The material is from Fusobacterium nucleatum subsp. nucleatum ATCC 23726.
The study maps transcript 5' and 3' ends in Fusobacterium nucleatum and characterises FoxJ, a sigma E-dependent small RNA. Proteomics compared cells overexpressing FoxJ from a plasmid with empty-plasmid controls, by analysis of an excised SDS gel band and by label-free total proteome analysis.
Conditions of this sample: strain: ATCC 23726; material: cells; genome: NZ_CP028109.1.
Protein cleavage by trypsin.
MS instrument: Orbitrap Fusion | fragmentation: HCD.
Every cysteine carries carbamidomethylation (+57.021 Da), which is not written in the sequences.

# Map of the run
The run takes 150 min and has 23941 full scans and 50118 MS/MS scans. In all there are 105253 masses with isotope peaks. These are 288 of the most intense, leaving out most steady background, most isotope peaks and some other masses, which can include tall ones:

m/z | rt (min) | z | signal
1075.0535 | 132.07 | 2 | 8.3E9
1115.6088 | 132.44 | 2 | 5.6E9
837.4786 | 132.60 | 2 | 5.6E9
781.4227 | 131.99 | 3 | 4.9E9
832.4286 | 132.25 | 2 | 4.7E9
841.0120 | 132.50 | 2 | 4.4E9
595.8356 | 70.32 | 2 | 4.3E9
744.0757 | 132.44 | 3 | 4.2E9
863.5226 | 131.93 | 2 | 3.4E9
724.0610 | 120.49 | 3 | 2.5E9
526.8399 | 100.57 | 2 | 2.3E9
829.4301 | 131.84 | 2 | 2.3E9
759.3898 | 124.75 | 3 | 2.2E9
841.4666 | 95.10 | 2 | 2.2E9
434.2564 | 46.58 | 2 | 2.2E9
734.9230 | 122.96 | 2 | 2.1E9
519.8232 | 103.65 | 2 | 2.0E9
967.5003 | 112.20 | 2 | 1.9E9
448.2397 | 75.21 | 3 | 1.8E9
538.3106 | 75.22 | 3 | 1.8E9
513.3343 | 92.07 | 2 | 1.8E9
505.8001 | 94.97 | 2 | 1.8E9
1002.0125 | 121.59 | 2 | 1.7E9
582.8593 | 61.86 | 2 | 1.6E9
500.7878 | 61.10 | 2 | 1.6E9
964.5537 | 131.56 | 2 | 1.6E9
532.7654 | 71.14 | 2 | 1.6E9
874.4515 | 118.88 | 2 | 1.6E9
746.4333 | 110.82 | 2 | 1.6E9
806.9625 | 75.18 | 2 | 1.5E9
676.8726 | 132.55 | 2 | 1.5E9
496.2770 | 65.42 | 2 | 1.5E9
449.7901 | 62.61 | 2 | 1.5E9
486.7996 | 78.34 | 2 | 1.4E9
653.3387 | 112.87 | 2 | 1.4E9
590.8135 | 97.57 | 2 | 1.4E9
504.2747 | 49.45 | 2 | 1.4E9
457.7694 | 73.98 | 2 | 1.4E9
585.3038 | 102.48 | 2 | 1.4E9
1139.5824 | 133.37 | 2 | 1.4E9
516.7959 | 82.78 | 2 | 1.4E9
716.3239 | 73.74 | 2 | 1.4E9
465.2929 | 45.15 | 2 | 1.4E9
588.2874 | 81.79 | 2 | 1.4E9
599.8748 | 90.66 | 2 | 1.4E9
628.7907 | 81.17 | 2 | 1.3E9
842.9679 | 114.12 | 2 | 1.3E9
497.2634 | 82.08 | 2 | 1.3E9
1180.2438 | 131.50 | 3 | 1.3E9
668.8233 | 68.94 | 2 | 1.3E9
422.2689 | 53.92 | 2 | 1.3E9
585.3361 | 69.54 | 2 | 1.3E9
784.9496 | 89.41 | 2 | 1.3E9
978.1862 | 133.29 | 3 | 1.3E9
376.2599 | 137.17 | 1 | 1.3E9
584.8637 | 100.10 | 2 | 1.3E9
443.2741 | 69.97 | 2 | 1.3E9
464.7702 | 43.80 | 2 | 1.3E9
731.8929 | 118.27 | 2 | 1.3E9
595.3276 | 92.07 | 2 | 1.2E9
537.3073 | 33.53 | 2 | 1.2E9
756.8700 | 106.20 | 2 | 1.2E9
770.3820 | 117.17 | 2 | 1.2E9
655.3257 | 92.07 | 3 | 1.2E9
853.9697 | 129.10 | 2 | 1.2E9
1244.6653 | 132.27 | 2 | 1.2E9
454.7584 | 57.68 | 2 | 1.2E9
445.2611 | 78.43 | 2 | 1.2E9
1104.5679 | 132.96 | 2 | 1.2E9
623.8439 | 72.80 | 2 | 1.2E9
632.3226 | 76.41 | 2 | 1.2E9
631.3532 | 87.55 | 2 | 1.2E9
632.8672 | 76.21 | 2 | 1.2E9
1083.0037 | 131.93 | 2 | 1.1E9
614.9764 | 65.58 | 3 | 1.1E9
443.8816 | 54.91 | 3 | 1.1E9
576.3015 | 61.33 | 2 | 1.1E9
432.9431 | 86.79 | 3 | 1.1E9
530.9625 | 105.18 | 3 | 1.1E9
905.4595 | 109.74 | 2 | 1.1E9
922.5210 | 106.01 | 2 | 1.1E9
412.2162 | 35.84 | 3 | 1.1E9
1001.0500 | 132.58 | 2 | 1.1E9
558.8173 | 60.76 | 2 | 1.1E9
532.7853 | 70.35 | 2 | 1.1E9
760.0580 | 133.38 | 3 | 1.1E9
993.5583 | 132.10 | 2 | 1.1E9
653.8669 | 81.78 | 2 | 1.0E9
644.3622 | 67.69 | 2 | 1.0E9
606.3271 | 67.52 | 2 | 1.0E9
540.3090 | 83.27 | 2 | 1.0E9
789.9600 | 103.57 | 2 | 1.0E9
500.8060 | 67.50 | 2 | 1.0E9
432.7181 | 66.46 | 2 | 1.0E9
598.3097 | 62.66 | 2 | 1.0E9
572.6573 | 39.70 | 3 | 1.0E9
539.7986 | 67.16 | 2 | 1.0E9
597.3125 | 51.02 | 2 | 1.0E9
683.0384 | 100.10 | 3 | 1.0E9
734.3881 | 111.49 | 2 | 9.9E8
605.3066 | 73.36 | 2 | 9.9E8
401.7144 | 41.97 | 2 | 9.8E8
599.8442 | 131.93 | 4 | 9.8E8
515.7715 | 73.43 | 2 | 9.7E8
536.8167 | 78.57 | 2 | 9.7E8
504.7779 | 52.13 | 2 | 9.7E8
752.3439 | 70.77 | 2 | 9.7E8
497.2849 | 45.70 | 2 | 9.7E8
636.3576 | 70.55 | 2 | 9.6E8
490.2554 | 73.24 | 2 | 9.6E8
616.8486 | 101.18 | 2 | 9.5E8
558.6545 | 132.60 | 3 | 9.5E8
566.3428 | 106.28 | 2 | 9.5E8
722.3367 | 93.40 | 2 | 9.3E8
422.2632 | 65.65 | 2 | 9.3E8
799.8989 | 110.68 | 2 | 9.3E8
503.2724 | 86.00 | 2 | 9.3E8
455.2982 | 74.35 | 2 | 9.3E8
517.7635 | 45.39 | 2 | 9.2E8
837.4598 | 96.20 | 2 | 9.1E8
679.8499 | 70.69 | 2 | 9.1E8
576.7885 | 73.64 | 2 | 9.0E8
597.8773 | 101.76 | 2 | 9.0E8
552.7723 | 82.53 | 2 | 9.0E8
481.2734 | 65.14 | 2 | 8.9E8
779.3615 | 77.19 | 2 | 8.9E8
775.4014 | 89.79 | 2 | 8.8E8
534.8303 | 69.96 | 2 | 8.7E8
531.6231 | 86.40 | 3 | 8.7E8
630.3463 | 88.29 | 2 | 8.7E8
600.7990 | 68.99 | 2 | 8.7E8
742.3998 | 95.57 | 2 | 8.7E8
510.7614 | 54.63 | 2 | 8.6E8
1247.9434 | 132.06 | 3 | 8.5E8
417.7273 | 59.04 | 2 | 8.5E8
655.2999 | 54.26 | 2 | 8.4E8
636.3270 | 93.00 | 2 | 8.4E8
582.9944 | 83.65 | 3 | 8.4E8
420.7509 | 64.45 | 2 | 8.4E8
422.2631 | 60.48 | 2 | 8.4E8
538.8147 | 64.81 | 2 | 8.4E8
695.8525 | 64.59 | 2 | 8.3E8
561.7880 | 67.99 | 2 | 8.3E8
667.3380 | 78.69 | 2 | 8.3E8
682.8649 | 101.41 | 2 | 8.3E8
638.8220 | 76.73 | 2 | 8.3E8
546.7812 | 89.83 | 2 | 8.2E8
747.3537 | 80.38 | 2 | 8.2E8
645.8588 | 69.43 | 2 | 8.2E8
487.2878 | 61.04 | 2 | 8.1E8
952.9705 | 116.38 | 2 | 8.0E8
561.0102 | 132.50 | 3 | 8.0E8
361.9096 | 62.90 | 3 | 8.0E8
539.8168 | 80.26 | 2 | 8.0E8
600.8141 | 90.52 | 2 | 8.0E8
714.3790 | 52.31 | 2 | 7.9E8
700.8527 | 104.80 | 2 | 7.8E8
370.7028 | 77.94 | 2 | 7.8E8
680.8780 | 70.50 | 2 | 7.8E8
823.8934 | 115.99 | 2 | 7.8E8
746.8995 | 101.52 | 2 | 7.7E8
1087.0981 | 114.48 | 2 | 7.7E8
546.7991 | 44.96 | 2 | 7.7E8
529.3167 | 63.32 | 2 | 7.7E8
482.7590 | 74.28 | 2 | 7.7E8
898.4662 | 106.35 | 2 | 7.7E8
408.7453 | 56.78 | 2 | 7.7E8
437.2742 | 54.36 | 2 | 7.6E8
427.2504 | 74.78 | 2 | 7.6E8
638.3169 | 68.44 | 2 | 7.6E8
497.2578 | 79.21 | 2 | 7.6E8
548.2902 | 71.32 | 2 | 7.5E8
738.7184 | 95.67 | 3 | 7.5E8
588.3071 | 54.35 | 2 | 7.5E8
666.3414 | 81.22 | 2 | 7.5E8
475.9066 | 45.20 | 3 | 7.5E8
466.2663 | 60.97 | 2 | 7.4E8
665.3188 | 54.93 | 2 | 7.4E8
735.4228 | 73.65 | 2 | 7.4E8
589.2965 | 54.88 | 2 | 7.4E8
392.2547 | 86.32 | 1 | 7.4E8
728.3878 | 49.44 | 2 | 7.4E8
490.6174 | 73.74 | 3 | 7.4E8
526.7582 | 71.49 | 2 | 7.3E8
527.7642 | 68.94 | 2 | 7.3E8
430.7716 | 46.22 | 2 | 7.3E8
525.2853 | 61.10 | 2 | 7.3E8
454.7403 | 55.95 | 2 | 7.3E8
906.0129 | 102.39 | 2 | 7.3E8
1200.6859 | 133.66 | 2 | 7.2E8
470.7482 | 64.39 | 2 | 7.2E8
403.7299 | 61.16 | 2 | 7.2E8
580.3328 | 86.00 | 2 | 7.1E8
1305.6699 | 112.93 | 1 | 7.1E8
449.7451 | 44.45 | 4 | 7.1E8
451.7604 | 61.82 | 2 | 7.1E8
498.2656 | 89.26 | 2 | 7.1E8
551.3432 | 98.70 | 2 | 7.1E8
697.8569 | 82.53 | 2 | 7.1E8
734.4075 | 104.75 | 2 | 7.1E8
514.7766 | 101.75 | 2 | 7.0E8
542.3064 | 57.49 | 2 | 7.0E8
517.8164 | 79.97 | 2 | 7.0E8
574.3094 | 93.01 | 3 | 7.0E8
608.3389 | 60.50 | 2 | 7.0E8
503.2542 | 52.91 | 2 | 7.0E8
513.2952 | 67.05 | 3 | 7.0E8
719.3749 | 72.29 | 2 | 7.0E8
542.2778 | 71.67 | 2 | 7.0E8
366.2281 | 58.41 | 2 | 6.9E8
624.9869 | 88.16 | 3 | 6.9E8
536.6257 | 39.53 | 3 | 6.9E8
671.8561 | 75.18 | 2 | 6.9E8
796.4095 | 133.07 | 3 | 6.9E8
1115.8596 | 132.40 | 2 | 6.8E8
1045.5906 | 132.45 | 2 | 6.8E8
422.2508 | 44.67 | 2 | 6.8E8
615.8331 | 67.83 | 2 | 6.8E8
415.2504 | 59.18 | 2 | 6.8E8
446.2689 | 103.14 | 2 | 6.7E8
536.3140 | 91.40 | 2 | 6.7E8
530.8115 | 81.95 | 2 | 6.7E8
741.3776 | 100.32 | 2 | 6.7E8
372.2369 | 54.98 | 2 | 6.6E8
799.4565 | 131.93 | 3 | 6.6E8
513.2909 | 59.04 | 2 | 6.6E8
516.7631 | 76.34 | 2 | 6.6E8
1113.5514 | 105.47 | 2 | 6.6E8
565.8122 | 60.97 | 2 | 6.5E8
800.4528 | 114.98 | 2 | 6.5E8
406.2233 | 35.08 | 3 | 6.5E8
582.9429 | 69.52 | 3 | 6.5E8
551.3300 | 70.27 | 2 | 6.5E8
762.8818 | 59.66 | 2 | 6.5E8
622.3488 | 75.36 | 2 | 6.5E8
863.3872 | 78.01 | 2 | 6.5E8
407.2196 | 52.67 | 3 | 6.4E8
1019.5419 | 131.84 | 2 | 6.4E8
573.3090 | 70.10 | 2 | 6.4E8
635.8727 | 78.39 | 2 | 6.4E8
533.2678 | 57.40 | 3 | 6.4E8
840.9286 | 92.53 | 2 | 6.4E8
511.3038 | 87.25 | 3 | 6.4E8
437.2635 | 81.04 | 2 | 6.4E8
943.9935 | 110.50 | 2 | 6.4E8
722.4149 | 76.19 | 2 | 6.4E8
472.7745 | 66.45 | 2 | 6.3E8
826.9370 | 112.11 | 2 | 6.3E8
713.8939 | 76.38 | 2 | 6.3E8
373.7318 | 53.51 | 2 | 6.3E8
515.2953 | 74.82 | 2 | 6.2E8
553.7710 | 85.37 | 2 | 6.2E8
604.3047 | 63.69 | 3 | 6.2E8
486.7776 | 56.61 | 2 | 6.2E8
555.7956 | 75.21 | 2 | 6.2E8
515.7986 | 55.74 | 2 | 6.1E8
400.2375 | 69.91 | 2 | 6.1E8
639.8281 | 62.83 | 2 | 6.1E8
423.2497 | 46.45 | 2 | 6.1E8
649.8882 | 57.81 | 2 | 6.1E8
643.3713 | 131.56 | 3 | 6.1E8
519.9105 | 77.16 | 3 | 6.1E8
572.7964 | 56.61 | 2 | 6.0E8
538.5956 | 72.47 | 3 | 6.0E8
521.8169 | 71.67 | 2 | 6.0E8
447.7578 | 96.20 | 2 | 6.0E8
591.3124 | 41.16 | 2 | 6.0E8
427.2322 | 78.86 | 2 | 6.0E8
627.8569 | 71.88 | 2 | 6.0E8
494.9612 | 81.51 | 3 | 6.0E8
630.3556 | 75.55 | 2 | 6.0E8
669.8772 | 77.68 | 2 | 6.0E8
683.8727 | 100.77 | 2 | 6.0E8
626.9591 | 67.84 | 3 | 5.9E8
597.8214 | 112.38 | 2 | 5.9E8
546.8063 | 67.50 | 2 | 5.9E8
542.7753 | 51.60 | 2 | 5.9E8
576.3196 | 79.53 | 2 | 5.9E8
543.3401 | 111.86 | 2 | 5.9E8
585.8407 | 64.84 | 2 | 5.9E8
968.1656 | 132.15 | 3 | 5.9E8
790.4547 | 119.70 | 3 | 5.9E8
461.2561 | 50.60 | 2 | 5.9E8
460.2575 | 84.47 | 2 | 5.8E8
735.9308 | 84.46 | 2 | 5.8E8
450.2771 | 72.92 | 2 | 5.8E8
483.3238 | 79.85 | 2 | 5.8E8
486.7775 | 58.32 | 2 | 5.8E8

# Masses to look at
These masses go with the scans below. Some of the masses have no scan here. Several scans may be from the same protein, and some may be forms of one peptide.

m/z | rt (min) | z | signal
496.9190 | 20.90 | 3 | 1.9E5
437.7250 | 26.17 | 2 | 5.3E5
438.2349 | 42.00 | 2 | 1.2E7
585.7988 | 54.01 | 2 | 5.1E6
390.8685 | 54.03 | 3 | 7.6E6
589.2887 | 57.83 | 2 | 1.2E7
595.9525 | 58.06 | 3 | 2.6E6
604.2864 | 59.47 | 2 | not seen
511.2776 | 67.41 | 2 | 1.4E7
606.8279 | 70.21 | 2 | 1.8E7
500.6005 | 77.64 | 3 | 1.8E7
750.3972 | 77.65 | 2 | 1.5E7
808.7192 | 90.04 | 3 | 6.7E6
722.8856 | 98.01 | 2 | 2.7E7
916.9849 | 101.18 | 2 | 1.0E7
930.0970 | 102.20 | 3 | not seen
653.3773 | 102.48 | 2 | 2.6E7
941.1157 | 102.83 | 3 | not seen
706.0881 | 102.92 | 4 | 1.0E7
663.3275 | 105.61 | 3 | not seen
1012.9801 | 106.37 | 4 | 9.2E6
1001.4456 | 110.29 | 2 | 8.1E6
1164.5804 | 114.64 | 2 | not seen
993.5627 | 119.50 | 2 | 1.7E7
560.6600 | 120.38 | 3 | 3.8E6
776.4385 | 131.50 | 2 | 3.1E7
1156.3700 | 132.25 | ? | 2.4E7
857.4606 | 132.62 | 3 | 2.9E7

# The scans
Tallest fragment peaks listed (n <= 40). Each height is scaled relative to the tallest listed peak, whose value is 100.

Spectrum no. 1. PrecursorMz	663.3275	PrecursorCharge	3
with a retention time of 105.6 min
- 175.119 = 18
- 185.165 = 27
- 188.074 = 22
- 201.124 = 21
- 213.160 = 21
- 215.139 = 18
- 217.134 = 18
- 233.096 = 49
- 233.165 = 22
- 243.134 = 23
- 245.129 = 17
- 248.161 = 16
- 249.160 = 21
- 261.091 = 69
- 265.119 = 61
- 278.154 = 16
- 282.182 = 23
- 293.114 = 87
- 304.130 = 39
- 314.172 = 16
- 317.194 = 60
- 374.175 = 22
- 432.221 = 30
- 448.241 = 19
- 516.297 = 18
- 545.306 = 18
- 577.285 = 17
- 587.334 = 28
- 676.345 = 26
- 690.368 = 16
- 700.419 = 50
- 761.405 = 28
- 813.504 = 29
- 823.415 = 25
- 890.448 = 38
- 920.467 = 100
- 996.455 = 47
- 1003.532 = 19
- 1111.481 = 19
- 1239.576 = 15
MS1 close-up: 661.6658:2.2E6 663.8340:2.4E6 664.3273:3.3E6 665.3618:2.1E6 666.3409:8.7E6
Leading candidate: MELVYIKDPDFEVMMK
Certainty: strong
Other candidates: none
Assigned peaks:
233.096 → a2
261.091 → b2
278.154 → y2
374.175 → b3
996.455 → y8
1111.481 → y9
1239.576 → y10

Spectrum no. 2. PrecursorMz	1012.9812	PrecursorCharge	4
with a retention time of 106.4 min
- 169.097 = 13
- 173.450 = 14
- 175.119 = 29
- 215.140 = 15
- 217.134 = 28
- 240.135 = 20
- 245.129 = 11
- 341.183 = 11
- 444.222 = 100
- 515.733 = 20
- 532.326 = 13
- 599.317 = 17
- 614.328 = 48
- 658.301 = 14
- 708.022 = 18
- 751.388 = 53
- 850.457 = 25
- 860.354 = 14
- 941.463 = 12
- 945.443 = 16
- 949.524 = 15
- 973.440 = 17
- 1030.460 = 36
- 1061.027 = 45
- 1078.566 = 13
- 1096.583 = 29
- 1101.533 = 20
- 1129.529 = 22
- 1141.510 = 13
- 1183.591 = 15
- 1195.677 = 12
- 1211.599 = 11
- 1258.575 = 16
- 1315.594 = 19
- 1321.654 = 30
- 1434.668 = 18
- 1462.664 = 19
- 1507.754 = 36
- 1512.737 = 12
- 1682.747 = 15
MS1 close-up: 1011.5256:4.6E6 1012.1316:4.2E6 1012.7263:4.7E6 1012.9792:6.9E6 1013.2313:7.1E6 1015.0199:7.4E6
Leading candidate: SCGARPACIGVEGFYGPFPAATCISVNEEVVHGIPGDR as its M+2 isotope
Certainty: very strong
Other candidates: none
Assigned peaks:
169.097 → internal PA
175.119 → y1
217.134 → internal PF-CO
240.135 → internal PAA
245.129 → internal PF
341.183 → internal PAAT
444.222 → y4
515.733 → b10^2
614.328 → y6
658.301 → b13^2
751.388 → y7
850.457 → y8
860.354 → b8
941.463 → y17^2
945.443 → a9
949.524 → y9
973.440 → b9
1030.460 → b10
1061.027 → y20^2
1078.566 → y10
1101.533 → a11
1129.529 → b11
1211.599 → y23^2
1258.575 → b12
1315.594 → b13
1321.654 → y12
1434.668 → a14
1462.664 → b14
1507.754 → y14
1682.747 → b16

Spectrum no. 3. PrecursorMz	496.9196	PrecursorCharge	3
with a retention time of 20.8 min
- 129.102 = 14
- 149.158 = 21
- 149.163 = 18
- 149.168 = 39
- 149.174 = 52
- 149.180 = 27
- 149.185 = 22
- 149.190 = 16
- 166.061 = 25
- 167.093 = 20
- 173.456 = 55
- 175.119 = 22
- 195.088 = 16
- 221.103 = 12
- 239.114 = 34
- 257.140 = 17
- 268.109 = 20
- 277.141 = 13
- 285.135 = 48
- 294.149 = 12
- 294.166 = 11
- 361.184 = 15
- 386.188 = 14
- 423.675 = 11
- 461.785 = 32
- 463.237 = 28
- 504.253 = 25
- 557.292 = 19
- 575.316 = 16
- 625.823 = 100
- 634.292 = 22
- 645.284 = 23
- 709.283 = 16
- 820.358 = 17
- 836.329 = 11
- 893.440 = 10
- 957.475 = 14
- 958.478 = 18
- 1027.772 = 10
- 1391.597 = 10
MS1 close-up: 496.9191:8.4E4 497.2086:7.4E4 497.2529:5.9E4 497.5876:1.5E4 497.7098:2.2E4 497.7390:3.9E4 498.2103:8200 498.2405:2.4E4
Leading candidate: THHRPNELSGGQR
Certainty: strong
Other candidates: none
Assigned peaks:
175.119 → y1
221.103 → b2-H2O
239.114 → b2
463.237 → y12^3
504.253 → y5
557.292 → y10^2
625.823 → y11^2
957.475 → y9

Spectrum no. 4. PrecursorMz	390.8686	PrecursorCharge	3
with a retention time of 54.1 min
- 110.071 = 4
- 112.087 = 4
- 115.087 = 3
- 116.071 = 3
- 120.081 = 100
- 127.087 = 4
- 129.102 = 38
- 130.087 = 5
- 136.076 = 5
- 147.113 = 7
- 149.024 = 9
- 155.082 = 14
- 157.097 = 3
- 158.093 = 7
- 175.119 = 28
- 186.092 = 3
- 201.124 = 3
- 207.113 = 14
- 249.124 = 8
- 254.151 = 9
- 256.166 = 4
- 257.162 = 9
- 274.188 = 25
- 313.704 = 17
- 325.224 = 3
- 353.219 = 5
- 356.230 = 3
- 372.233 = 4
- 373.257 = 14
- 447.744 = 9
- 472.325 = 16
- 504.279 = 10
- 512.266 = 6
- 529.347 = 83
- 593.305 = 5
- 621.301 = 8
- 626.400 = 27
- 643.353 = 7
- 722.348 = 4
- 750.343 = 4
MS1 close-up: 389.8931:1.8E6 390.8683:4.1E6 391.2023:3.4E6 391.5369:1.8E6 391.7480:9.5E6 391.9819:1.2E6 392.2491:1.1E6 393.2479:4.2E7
Leading candidate: FESFRTEVR
Certainty: very strong
Other candidates: none
Assigned peaks:
112.087 → imm(R-NH3)
120.081 → imm(F)
158.093 → y1-NH3
175.119 → y1
249.124 → a2
257.162 → y2-NH3
274.188 → y2
447.744 → y7^2
504.279 → y4
512.266 → y8^2
643.353 → y5-NH3
Another precursor seems to contribute: GVPGVVVR, 2+, precursor 391.75. Ions: b2 157.097, b3 254.151, y3 373.257, y4 472.325, y5 529.347, y6 626.400

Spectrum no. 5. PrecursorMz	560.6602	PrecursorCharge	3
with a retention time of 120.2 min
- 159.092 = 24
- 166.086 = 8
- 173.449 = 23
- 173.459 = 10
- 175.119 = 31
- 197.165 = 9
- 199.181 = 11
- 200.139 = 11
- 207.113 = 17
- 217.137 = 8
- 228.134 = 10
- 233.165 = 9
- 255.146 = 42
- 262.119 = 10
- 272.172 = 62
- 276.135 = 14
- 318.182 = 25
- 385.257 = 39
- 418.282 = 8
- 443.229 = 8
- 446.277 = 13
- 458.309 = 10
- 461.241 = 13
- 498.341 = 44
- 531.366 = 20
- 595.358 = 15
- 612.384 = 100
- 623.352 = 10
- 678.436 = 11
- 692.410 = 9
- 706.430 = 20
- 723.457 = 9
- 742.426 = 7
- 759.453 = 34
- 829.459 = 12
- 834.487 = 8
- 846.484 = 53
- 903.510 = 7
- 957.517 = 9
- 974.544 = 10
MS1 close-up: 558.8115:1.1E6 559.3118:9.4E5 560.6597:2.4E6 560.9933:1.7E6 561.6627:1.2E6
Leading candidate: KIGFIFQSFNLLPR
Certainty: very strong
Other candidates: none
Assigned peaks:
175.119 → y1
200.139 → internal NL-CO
228.134 → internal NL
255.146 → y2-NH3
262.119 → internal FN
272.172 → y2
276.135 → internal FQ
318.182 → internal IGF
385.257 → y3
418.282 → a4
446.277 → b4
498.341 → y4
595.358 → y5-NH3
612.384 → y5
678.436 → a6
706.430 → b6
742.426 → y6-NH3
759.453 → y6
829.459 → y7-NH3
834.487 → b7
846.484 → y7
903.510 → b8-H2O
957.517 → y8-NH3
974.544 → y8

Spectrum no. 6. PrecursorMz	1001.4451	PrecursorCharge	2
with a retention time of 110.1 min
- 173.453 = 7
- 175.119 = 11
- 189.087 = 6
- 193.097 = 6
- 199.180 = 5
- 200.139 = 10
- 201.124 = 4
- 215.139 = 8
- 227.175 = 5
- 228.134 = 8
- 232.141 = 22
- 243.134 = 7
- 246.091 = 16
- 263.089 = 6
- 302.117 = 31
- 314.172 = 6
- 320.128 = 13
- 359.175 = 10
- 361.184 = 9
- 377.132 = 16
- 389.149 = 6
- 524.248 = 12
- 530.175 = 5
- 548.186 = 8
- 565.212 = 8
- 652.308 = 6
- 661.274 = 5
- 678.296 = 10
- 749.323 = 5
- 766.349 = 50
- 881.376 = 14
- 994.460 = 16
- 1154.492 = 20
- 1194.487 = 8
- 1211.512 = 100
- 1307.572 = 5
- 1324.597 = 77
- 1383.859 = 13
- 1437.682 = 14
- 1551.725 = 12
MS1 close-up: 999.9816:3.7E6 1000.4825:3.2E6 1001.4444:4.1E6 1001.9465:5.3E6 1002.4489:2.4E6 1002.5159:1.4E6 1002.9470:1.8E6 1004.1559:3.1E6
Leading candidate: STMMNILGCLDNQYEGR
Certainty: very strong
Other candidates: none
Assigned peaks:
175.119 → y1
189.087 → b2
199.180 → internal IL-CO
200.139 → internal NI-CO
227.175 → internal IL
228.134 → internal NI
232.141 → y2
246.091 → internal MN
263.089 → internal MM
302.117 → b3-H2O
320.128 → b3
359.175 → internal MNI
361.184 → y3
377.132 → internal MMN
389.149 → internal CLD
524.248 → y4
548.186 → b5-NH3
565.212 → b5
652.308 → y5
661.274 → b6-NH3
678.296 → b6
749.323 → y6-NH3
766.349 → y6
881.376 → y7
994.460 → y8
1154.492 → y9
1194.487 → y10-NH3
1211.512 → y10
1307.572 → y11-NH3
1324.597 → y11
1437.682 → y12
1551.725 → y13

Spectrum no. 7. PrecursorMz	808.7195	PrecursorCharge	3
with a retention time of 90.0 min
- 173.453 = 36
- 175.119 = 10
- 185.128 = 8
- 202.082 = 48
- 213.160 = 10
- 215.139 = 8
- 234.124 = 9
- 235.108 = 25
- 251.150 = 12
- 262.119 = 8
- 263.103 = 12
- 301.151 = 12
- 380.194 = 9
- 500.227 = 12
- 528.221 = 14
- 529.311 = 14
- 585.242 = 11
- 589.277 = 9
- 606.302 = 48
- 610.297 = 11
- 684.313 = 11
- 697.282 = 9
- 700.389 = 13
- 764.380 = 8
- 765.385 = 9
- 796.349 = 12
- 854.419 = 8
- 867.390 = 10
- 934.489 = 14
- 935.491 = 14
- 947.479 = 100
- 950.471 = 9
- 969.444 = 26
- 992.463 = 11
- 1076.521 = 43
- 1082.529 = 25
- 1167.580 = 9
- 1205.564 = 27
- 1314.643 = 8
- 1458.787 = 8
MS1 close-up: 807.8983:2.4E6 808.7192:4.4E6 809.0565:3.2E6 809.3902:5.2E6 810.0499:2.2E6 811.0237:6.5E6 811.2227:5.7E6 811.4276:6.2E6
Leading candidate: DFAGHGVGLDLHEEPMIPNYGR
Certainty: very strong
Other candidates: none
Assigned peaks:
175.119 → y1
235.108 → a2
251.150 → internal LH
263.103 → b2
380.194 → internal LHE
500.227 → a5
528.221 → b5
585.242 → b6
589.277 → y5-NH3
606.302 → y5
610.297 → b12^2
684.313 → b7
854.419 → b9
947.479 → y8
969.444 → b10
1076.521 → y9
1082.529 → b11
1205.564 → y10

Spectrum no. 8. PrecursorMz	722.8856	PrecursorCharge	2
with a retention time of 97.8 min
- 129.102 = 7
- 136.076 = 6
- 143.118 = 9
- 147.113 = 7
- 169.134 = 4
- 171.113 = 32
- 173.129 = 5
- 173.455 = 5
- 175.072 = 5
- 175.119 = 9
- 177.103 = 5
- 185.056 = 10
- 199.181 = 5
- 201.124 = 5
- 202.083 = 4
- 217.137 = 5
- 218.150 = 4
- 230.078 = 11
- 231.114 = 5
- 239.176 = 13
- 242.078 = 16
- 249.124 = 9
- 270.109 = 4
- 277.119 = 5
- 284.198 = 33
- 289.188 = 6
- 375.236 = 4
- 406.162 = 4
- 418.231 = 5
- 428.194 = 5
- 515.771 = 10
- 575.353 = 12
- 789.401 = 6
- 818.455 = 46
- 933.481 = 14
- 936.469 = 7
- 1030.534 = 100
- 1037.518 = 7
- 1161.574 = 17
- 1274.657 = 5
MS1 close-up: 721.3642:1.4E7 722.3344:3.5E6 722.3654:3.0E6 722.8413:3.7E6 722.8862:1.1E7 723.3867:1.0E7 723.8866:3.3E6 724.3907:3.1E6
Leading candidate: VAIMPDGWTVVTR
Certainty: very strong
Other candidates: none
Assigned peaks:
143.118 → a2
171.113 → b2
173.129 → internal TV-CO
175.119 → y1
201.124 → internal TV
270.109 → internal PDG
284.198 → b3
375.236 → y3
515.771 → y9^2
575.353 → y5
818.455 → y7
933.481 → y8
1030.534 → y9
1161.574 → y10
1274.657 → y11

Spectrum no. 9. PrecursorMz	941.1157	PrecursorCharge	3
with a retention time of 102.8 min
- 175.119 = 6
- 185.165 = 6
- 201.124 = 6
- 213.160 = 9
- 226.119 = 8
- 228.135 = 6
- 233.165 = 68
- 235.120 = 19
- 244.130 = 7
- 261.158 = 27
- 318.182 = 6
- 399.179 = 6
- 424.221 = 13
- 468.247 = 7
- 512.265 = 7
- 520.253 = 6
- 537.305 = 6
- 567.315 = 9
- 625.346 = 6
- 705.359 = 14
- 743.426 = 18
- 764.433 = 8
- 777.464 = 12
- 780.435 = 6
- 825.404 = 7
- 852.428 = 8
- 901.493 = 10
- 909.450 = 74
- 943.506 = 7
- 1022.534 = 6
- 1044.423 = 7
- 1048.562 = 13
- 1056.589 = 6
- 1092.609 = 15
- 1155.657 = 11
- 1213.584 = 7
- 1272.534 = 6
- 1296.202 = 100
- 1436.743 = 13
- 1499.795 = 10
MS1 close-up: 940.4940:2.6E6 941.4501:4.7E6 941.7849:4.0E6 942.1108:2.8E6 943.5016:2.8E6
Leading candidate: ADVPHSYCNLDEGTTIFHNILYNK
Certainty: strong
Other candidates: none
Assigned peaks:
244.130 → y2-NH3
261.158 → y2
424.221 → y3
520.253 → b5
537.305 → y4
764.433 → y6
901.493 → y7
1044.423 → b9
1048.562 → y8
1272.534 → b11

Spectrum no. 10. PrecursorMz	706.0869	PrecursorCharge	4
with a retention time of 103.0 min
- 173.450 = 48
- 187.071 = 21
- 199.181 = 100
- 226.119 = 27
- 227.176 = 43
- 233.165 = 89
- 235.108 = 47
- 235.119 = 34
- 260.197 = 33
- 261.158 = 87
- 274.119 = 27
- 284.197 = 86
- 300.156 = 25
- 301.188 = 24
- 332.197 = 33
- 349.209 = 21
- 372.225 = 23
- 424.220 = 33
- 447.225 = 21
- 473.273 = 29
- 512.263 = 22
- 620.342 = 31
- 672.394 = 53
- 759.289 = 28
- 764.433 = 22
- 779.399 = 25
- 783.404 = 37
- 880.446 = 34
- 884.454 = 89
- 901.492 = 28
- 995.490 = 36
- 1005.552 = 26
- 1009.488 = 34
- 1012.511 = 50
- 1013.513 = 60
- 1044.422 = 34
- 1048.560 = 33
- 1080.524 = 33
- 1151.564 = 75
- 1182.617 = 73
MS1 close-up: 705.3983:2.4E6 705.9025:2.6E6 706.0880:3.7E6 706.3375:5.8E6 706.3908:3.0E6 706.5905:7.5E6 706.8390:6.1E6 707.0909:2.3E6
Same neutral mass as scan 9, in a different charge state and at about the same time. The peaks in common include that scan's b9, y2, y3, y6, y7 and y8.
Leading candidate: ADVPHSYCNLDEGTTIFHNILYNK
Certainty: strong
Other candidates: none
Assigned peaks:
187.071 → b2
261.158 → y2
424.220 → y3
512.263 → internal IFHN
759.289 → internal PHSYCN
764.433 → y6
901.492 → y7
1044.422 → b9
1048.560 → y8
Another precursor seems to contribute: LFAAETAMEVTTK, 2+, precursor 706.36. Ions: b3 332.197, y3 349.209, y7 779.399, y8 880.446, y9 1009.488, y10 1080.524, y11 1151.564

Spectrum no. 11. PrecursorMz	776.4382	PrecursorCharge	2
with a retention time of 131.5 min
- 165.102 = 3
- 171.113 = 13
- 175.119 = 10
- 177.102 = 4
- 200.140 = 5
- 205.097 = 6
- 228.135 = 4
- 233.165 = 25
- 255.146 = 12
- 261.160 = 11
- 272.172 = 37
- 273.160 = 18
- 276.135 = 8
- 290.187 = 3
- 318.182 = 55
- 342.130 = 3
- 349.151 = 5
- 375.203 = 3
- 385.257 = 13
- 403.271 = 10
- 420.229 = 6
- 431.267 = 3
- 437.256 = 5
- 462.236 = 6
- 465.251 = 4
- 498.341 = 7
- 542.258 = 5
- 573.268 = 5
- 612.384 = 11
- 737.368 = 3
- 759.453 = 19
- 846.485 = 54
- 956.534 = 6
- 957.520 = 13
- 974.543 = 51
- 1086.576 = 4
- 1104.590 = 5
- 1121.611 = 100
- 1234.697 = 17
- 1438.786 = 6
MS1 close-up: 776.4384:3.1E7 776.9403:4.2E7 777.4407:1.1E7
Against scan 5, the neutral mass is about 128.10 Da lighter. Recurring here: that scan's y1, y2, y3, y4, y5, y6, y7 and y8. Shifted by that mass: that scan's b4 to 318.182 (b3 here).
Leading candidate: IGFIFQSFNLLPR
Certainty: very strong
Other candidates: none
Assigned peaks:
171.113 → b2
175.119 → y1
177.102 → internal GF-CO
200.140 → internal NL-CO
205.097 → internal GF
228.135 → internal NL
233.165 → internal FI-CO
255.146 → y2-NH3
261.160 → internal FI
272.172 → y2
276.135 → internal FQ
290.187 → a3
318.182 → b3
349.151 → internal SFN
375.203 → internal FNL
385.257 → y3
403.271 → a4
431.267 → b4
462.236 → internal SFNL
465.251 → internal GFIF
498.341 → y4
612.384 → y5
759.453 → y6
846.485 → y7
956.534 → y8-H2O
957.520 → y8-NH3
974.543 → y8
1104.590 → y9-NH3
1121.611 → y9
1234.697 → y10
1438.786 → y12

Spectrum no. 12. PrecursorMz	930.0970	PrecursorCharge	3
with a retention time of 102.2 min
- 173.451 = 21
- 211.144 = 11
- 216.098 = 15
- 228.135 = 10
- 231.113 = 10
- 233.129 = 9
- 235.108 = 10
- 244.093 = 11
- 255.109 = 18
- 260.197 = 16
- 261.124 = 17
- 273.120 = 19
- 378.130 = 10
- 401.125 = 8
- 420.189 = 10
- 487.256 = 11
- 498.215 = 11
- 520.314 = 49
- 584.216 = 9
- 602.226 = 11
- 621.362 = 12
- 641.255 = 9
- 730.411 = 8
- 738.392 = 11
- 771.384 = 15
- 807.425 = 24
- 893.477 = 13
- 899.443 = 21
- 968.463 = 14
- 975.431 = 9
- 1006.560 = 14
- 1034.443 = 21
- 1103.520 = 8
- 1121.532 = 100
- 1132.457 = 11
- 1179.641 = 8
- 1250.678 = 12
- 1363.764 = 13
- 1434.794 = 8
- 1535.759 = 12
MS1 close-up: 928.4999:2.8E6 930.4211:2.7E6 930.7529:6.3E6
Leading candidate: SGHETEAGSFEFCNEVLYENLNIK as its M+1 isotope
Certainty: strong
Other candidates: none
Assigned peaks:
260.197 → y2
641.255 → b6
730.411 → y6
893.477 → y7
1006.560 → y8
1132.457 → b11

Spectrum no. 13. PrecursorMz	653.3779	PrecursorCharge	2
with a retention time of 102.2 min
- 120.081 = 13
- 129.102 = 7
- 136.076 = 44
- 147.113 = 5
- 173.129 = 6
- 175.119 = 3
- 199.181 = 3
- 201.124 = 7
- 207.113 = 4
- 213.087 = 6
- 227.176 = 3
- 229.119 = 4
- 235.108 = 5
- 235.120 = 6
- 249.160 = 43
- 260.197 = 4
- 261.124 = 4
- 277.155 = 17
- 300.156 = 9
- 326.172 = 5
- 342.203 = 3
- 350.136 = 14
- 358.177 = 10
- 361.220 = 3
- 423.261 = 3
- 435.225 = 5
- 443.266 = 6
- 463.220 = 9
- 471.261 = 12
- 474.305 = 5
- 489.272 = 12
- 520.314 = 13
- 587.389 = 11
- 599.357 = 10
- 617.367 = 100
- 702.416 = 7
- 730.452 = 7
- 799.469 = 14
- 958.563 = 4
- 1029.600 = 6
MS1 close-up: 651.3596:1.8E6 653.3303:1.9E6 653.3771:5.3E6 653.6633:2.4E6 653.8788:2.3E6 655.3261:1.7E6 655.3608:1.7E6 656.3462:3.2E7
Leading candidate: IYADIIPPYLK
Certainty: very strong
Other candidates: none
Assigned peaks:
129.102 → y1-H2O
136.076 → imm(Y)
147.113 → y1
199.181 → internal II-CO
201.124 → internal DI-CO
207.113 → internal YA-CO
227.176 → internal II
229.119 → internal DI
235.108 → internal YA
249.160 → a2
260.197 → y2
261.124 → internal PY
277.155 → b2
300.156 → internal ADI
342.203 → internal DII
350.136 → internal YAD
358.177 → internal PPY
423.261 → y3
435.225 → a4
463.220 → b4
471.261 → internal IPPY
520.314 → y4
617.367 → y5
730.452 → y6
958.563 → y8
1029.600 → y9

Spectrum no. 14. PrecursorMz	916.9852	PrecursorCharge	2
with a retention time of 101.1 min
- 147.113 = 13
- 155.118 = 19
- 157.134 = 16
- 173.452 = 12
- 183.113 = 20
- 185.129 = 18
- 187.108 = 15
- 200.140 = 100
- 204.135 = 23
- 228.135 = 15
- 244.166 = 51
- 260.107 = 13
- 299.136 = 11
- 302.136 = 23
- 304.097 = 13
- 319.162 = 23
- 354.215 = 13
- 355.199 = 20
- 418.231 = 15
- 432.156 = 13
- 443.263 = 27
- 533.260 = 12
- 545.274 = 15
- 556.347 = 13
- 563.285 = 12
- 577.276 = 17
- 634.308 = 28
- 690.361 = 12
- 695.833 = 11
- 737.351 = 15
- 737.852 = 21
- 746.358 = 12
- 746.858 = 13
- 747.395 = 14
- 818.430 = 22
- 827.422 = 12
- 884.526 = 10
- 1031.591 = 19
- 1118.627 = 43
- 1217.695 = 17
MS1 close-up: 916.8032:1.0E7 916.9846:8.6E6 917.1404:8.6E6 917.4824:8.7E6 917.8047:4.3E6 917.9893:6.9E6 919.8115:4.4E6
Leading candidate: IAN(deam)GMQVSFNTLIAQPK
Certainty: strong
Other candidates: none
Assigned peaks:
147.113 → y1
157.134 → a2
185.129 → b2
244.166 → y2
304.097 → internal N(deam)GM
354.215 → y3-H2O
355.199 → y3-NH3
432.156 → internal N(deam)GMQ
443.263 → y4
556.347 → y5
884.526 → y8
1031.591 → y9
1118.627 → y10
1217.695 → y11

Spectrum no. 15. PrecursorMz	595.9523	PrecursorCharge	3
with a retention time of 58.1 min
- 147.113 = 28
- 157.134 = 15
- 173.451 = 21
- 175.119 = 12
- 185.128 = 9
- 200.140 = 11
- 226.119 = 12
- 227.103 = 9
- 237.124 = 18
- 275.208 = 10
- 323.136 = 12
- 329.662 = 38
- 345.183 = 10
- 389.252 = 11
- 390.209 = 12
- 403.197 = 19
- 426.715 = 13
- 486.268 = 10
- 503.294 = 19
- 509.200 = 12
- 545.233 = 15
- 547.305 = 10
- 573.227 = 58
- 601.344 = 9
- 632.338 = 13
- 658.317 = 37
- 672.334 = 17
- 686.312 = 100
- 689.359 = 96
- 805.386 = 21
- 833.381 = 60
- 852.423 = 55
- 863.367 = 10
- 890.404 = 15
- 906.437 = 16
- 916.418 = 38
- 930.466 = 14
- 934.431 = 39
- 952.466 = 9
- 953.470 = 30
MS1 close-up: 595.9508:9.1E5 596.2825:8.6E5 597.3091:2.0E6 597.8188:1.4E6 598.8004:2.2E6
Leading candidate: N(deam)GDREIFTYGENNKK
Certainty: very strong
Other candidates: none
Assigned peaks:
147.113 → y1
275.208 → y2
345.183 → y6^2
389.252 → y3
426.715 → y7^2
486.268 → y4-NH3
503.294 → y4
545.233 → a5
573.227 → b5
632.338 → y5
658.317 → a6
672.334 → y6-NH3
686.312 → b6
689.359 → y6
805.386 → a7
833.381 → b7
852.423 → y7
906.437 → a8
916.418 → b8-H2O
934.431 → b8
953.470 → y8

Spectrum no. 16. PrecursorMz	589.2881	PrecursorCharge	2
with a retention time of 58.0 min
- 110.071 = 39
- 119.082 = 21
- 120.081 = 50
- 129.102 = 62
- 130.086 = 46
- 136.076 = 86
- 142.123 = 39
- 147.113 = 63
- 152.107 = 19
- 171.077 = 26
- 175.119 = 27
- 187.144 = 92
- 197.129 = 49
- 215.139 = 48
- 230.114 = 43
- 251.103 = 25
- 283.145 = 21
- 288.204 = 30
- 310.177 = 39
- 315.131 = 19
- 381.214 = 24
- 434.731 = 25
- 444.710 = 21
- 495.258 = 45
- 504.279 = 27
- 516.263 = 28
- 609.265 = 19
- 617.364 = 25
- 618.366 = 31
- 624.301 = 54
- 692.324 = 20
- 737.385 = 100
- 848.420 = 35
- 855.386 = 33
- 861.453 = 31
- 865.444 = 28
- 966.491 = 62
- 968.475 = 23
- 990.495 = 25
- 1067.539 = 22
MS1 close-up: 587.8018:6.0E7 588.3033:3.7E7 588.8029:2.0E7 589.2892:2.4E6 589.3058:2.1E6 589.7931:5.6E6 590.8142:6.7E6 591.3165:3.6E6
Leading candidate: STENELSEIR
Certainty: strong
Other candidates: none
Assigned peaks:
171.077 → b2-H2O
175.119 → y1
288.204 → y2
504.279 → y4
617.364 → y5

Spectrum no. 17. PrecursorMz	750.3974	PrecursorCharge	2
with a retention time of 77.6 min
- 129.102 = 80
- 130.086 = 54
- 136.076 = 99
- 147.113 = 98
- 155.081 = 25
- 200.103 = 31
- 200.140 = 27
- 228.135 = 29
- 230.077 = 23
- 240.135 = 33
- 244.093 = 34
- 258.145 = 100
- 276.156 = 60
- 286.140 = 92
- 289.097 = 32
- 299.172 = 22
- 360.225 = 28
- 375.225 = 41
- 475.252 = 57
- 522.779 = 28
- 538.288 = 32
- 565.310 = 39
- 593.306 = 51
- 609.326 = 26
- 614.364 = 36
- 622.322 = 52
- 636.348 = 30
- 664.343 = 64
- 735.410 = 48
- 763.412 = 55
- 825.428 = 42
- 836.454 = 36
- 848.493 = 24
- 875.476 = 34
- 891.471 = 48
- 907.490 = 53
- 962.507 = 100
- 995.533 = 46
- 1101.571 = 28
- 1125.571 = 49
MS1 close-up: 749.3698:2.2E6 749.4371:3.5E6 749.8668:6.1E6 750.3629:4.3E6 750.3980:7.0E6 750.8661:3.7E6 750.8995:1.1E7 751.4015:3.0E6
Leading candidate: LGDLGHAVQAYVEK
Certainty: very strong
Other candidates: none
Assigned peaks:
129.102 → y1-H2O
130.086 → y1-NH3
136.076 → imm(Y)
147.113 → y1
200.103 → internal QA
200.140 → internal VQ-CO
228.135 → internal VQ
258.145 → a3
276.156 → y2
286.140 → b3
299.172 → internal AVQ
375.225 → y3
522.779 → y9^2
538.288 → y4
565.310 → a6
593.306 → b6
609.326 → y5
636.348 → a7
664.343 → b7
763.412 → b8
836.454 → y7
891.471 → b9
907.490 → y8
962.507 → b10
1101.571 → y10
1125.571 → b11

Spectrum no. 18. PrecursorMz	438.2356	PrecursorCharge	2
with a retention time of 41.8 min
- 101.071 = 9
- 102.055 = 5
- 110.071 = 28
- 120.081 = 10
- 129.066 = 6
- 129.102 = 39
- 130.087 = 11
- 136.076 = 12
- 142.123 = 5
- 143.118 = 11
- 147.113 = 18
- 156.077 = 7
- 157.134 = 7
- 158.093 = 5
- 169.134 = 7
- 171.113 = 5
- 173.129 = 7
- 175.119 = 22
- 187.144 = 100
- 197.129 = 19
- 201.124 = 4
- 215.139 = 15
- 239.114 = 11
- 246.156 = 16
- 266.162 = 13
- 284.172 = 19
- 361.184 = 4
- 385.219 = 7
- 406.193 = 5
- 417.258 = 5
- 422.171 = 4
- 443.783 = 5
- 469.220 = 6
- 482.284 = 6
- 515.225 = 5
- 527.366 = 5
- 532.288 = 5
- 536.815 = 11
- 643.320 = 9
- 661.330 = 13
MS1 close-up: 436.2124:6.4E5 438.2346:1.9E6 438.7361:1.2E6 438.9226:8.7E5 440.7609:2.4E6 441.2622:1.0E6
Leading candidate: TIEFTHK
Certainty: very strong
Other candidates: none
Assigned peaks:
102.055 → imm(E)
110.071 → imm(H)
120.081 → imm(F)
129.102 → y1-H2O
130.087 → y1-NH3
147.113 → y1
187.144 → a2
197.129 → b2-H2O
215.139 → b2
239.114 → internal TH
266.162 → y2-H2O
284.172 → y2
385.219 → y3
515.225 → internal EFTH
532.288 → y4
643.320 → y5-H2O
661.330 → y5

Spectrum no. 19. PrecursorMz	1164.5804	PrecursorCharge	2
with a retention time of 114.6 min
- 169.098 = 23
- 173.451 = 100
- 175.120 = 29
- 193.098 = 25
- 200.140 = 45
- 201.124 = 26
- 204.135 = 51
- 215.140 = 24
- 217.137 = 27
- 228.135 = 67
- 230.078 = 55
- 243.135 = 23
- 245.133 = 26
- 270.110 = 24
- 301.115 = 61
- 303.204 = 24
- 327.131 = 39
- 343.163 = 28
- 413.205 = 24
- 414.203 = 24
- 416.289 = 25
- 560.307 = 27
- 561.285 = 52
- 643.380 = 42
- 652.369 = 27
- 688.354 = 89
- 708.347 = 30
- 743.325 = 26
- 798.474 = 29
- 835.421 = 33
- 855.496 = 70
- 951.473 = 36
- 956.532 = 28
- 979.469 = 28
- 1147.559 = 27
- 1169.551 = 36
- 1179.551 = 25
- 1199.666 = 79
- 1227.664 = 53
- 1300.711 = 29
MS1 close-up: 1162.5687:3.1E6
Leading candidate: unknown

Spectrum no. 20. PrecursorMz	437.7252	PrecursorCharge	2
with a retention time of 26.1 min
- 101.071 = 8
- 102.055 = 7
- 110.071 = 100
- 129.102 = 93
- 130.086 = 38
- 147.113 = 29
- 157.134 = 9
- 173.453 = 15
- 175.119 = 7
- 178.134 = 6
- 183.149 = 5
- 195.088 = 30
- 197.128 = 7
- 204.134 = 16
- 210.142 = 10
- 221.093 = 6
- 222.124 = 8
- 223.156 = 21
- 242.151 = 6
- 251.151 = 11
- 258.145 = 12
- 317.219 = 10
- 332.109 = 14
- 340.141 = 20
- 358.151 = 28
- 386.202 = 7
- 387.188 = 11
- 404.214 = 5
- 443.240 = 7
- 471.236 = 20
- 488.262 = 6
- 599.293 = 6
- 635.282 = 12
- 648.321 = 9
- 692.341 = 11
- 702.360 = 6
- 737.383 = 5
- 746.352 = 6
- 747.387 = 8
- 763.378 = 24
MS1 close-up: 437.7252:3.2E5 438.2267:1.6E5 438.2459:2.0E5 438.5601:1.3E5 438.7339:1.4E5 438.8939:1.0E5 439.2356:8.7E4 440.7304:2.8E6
Leading candidate: HGYIQEK
Certainty: very strong
Other candidates: none
Assigned peaks:
101.071 → imm(Q)
102.055 → imm(E)
110.071 → imm(H)
129.102 → y1-H2O
130.086 → y1-NH3
147.113 → y1
195.088 → b2
221.093 → internal GY
242.151 → internal IQ
258.145 → y2-H2O
340.141 → b3-H2O
358.151 → b3
386.202 → y3-H2O
387.188 → y3-NH3
404.214 → y3
443.240 → a4
471.236 → b4
599.293 → b5
737.383 → y6

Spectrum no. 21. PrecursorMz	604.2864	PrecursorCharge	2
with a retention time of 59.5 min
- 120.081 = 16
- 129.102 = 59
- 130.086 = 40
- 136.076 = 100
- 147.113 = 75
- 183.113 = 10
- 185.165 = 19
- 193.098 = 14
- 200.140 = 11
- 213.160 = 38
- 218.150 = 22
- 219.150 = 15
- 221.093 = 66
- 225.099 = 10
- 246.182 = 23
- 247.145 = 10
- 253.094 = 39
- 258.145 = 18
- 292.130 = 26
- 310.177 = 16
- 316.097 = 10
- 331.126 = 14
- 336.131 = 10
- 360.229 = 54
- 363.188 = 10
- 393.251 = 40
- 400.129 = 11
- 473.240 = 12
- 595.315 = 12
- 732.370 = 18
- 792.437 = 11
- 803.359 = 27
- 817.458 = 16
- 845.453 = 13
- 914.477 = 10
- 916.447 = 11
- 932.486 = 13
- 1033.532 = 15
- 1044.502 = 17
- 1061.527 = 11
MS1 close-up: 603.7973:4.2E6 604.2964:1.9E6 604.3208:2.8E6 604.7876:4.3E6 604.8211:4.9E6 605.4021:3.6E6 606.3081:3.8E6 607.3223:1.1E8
Leading candidate: YGALSNEYYK
Certainty: very strong
Other candidates: none
Assigned peaks:
129.102 → y1-H2O
130.086 → y1-NH3
136.076 → imm(Y)
147.113 → y1
193.098 → a2
221.093 → b2
292.130 → b3
310.177 → y2
331.126 → internal SNE
473.240 → y3
803.359 → y6
916.447 → y7
1044.502 → y9

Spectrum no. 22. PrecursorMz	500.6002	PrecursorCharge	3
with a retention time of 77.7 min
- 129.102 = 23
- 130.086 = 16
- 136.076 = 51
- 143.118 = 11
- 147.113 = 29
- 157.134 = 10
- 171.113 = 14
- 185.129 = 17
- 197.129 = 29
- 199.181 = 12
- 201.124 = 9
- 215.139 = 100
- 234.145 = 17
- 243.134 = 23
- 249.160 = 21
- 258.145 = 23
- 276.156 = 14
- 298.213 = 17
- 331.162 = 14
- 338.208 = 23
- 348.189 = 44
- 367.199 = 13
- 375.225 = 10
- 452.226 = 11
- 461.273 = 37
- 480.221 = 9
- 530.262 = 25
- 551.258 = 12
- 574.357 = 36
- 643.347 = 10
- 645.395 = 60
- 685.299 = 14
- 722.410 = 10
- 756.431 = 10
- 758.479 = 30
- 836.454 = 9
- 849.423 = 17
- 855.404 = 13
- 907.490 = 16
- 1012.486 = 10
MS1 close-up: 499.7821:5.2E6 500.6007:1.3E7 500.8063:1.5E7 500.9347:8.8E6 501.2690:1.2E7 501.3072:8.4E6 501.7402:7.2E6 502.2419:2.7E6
The same neutral mass as scan 17, at another charge and at about the same time. Shared peaks include that scan's y1, y2, y3, y7 and y8.
Leading candidate: LGDLGHAVQAYVEK
Certainty: strong
Other candidates: none
Assigned peaks:
129.102 → y1-H2O
130.086 → y1-NH3
136.076 → imm(Y)
143.118 → a2
147.113 → y1
171.113 → b2
258.145 → a3
276.156 → y2
375.225 → y3
836.454 → y7
907.490 → y8
Another precursor seems to contribute: EIIALINSK, 2+, precursor 500.81. Ions: y2 234.145, b2 243.134, y3 348.189, y4 461.273, y5 574.357, y6 645.395, y7 758.479

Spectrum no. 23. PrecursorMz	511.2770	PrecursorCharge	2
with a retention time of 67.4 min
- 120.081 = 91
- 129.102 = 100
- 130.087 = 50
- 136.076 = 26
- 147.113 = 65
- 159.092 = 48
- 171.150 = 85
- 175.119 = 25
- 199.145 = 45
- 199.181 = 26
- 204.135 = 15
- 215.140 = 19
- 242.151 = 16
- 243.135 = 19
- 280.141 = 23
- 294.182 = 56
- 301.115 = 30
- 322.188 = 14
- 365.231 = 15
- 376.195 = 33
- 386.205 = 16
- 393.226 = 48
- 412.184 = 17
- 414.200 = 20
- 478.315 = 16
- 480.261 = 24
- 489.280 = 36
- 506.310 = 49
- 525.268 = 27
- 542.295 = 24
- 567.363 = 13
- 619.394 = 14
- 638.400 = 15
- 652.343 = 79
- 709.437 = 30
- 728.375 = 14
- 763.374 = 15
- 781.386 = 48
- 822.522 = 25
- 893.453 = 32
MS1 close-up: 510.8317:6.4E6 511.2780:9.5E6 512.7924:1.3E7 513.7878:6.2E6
Leading candidate: KGENLWFK
Certainty: very strong
Other candidates: none
Assigned peaks:
120.081 → imm(F)
129.102 → y1-H2O
130.087 → y1-NH3
147.113 → y1
159.092 → imm(W)
294.182 → y2
301.115 → internal GEN
412.184 → b4-NH3
414.200 → internal GENL
480.261 → y3
525.268 → b5-NH3
542.295 → b5
728.375 → b6
893.453 → y7

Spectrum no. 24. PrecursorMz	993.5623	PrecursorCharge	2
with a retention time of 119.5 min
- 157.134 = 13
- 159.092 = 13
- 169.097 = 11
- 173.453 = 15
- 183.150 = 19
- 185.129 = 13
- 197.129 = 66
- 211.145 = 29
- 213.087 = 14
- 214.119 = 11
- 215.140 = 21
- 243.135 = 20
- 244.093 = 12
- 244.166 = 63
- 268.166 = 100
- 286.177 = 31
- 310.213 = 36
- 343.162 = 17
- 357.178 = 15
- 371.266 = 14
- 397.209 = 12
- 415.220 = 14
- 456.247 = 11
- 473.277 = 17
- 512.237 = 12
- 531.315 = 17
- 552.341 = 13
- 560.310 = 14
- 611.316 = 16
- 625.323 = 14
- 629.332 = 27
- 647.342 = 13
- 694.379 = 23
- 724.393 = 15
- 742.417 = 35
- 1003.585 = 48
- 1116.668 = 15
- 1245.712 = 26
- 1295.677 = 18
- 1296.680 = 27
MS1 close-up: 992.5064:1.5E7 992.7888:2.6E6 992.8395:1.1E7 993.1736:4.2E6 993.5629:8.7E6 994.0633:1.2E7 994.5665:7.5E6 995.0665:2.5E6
Leading candidate: LTALENVELPLVYSSIPK
Certainty: strong
Other candidates: none
Assigned peaks:
157.134 → internal AL-CO
183.150 → internal LP-CO
185.129 → internal AL
197.129 → b2-H2O
211.145 → internal LP
214.119 → internal NV
215.140 → b2
243.135 → internal LE
244.093 → internal EN
244.166 → y2
268.166 → b3-H2O
286.177 → b3
310.213 → internal PLV
343.162 → internal ENV
357.178 → internal LEN
415.220 → internal TALE
456.247 → internal LENV
473.277 → internal PLVY
531.315 → y5
560.310 → internal PLVYS
625.323 → b6-NH3
647.342 → internal PLVYSS
694.379 → y6
724.393 → b7-NH3
1003.585 → y9
1116.668 → y10
1245.712 → y11

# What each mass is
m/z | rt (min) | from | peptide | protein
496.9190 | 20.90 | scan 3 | THHRPNELSGGQR | ABC transporter, ATP-binding protein (D5RDQ7)
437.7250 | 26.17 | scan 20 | HGYIQEK | Acetyltransferase, GNAT family (D5RF73)
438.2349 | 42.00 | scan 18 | TIEFTHK | Phophatidylinositol-4-phosphate 5-kinase (D5RBM5)
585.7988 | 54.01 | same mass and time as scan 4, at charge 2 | FESFRTEVR | Lipoprotein (D5REE6)
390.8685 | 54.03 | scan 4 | FESFRTEVR | Lipoprotein (D5REE6)
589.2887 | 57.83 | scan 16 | STENELSEIR | ABC transporter, ATP-binding protein (D5RDQ7)
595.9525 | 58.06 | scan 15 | N(deam)GDREIFTYGENNKK | Phophatidylinositol-4-phosphate 5-kinase (D5RBM5)
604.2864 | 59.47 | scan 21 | YGALSNEYYK | Lipoprotein (D5REE6)
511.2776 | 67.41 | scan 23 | KGENLWFK | DNA-binding helix-turn-helix protein (D5RBJ5)
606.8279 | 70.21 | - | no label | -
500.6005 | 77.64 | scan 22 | LGDLGHAVQAYVEK | map
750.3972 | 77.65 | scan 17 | LGDLGHAVQAYVEK | map
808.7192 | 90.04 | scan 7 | DFAGHGVGLDLHEEPMIPNYGR | map
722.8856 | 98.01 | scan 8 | VAIMPDGWTVVTR | map
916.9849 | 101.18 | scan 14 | IAN(deam)GMQVSFNTLIAQPK | DNA-binding helix-turn-helix protein (D5RBJ5)
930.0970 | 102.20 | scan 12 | SGHETEAGSFEFCNEVLYENLNIK as its M+1 isotope | Phophatidylinositol-4-phosphate 5-kinase (D5RBM5)
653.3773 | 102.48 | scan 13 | IYADIIPPYLK | map
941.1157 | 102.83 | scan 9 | ADVPHSYCNLDEGTTIFHNILYNK | DNA-binding helix-turn-helix protein (D5RBJ5)
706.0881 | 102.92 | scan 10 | ADVPHSYCNLDEGTTIFHNILYNK | DNA-binding helix-turn-helix protein (D5RBJ5)
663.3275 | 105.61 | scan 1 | MELVYIKDPDFEVMMK | Acetyltransferase, GNAT family (D5RF73)
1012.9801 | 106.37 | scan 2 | SCGARPACIGVEGFYGPFPAATCISVNEEVVHGIPGDR as its M+2 isotope | map
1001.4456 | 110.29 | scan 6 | STMMNILGCLDNQYEGR | ABC transporter, ATP-binding protein (D5RDQ7)
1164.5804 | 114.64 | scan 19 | no label | -
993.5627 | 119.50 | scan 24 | LTALENVELPLVYSSIPK | ABC transporter, ATP-binding protein (D5RDQ7)
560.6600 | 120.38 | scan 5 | KIGFIFQSFNLLPR | ABC transporter, ATP-binding protein (D5RDQ7)
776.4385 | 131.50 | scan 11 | IGFIFQSFNLLPR | ABC transporter, ATP-binding protein (D5RDQ7)
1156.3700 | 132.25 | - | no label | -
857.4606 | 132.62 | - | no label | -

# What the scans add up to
- Scans 1 and 20: 2 peptides of Acetyltransferase, GNAT family (HMPREF0397_1858, D5RF73). These scans cover residues 1-16 and 123-129 of its 149 residues.
- Scans 2, 7, 8, 13, 17 and 22: 5 peptides of Methionine aminopeptidase (map, D5RBQ2). These scans cover residues 23-33, 51-88, 148-161, 169-190 and 216-228 of its 254 residues.
- Scans 3, 5, 6, 11, 16 and 24: 6 peptides of ABC transporter, ATP-binding protein (HMPREF0397_1342, D5RDQ7). These scans cover residues 46-62, 73-82, 85-116 and 136-148 of its 220 residues.
- Scans 4 and 21: 2 peptides of Lipoprotein (HMPREF0397_1581, D5REE6). These scans cover residues 36-45 and 63-71 of its 107 residues.
- Scans 9, 10, 14 and 23: 3 peptides of DNA-binding helix-turn-helix protein (HMPREF0397_0580, D5RBJ5). These scans cover residues 82-98 and 178-209 of its 209 residues.
- Scans 12, 15 and 18: 3 peptides of Phophatidylinositol-4-phosphate 5-kinase (HMPREF0397_0610, D5RBM5). These scans cover residues 108-131, 208-214 and 251-265 of its 314 residues.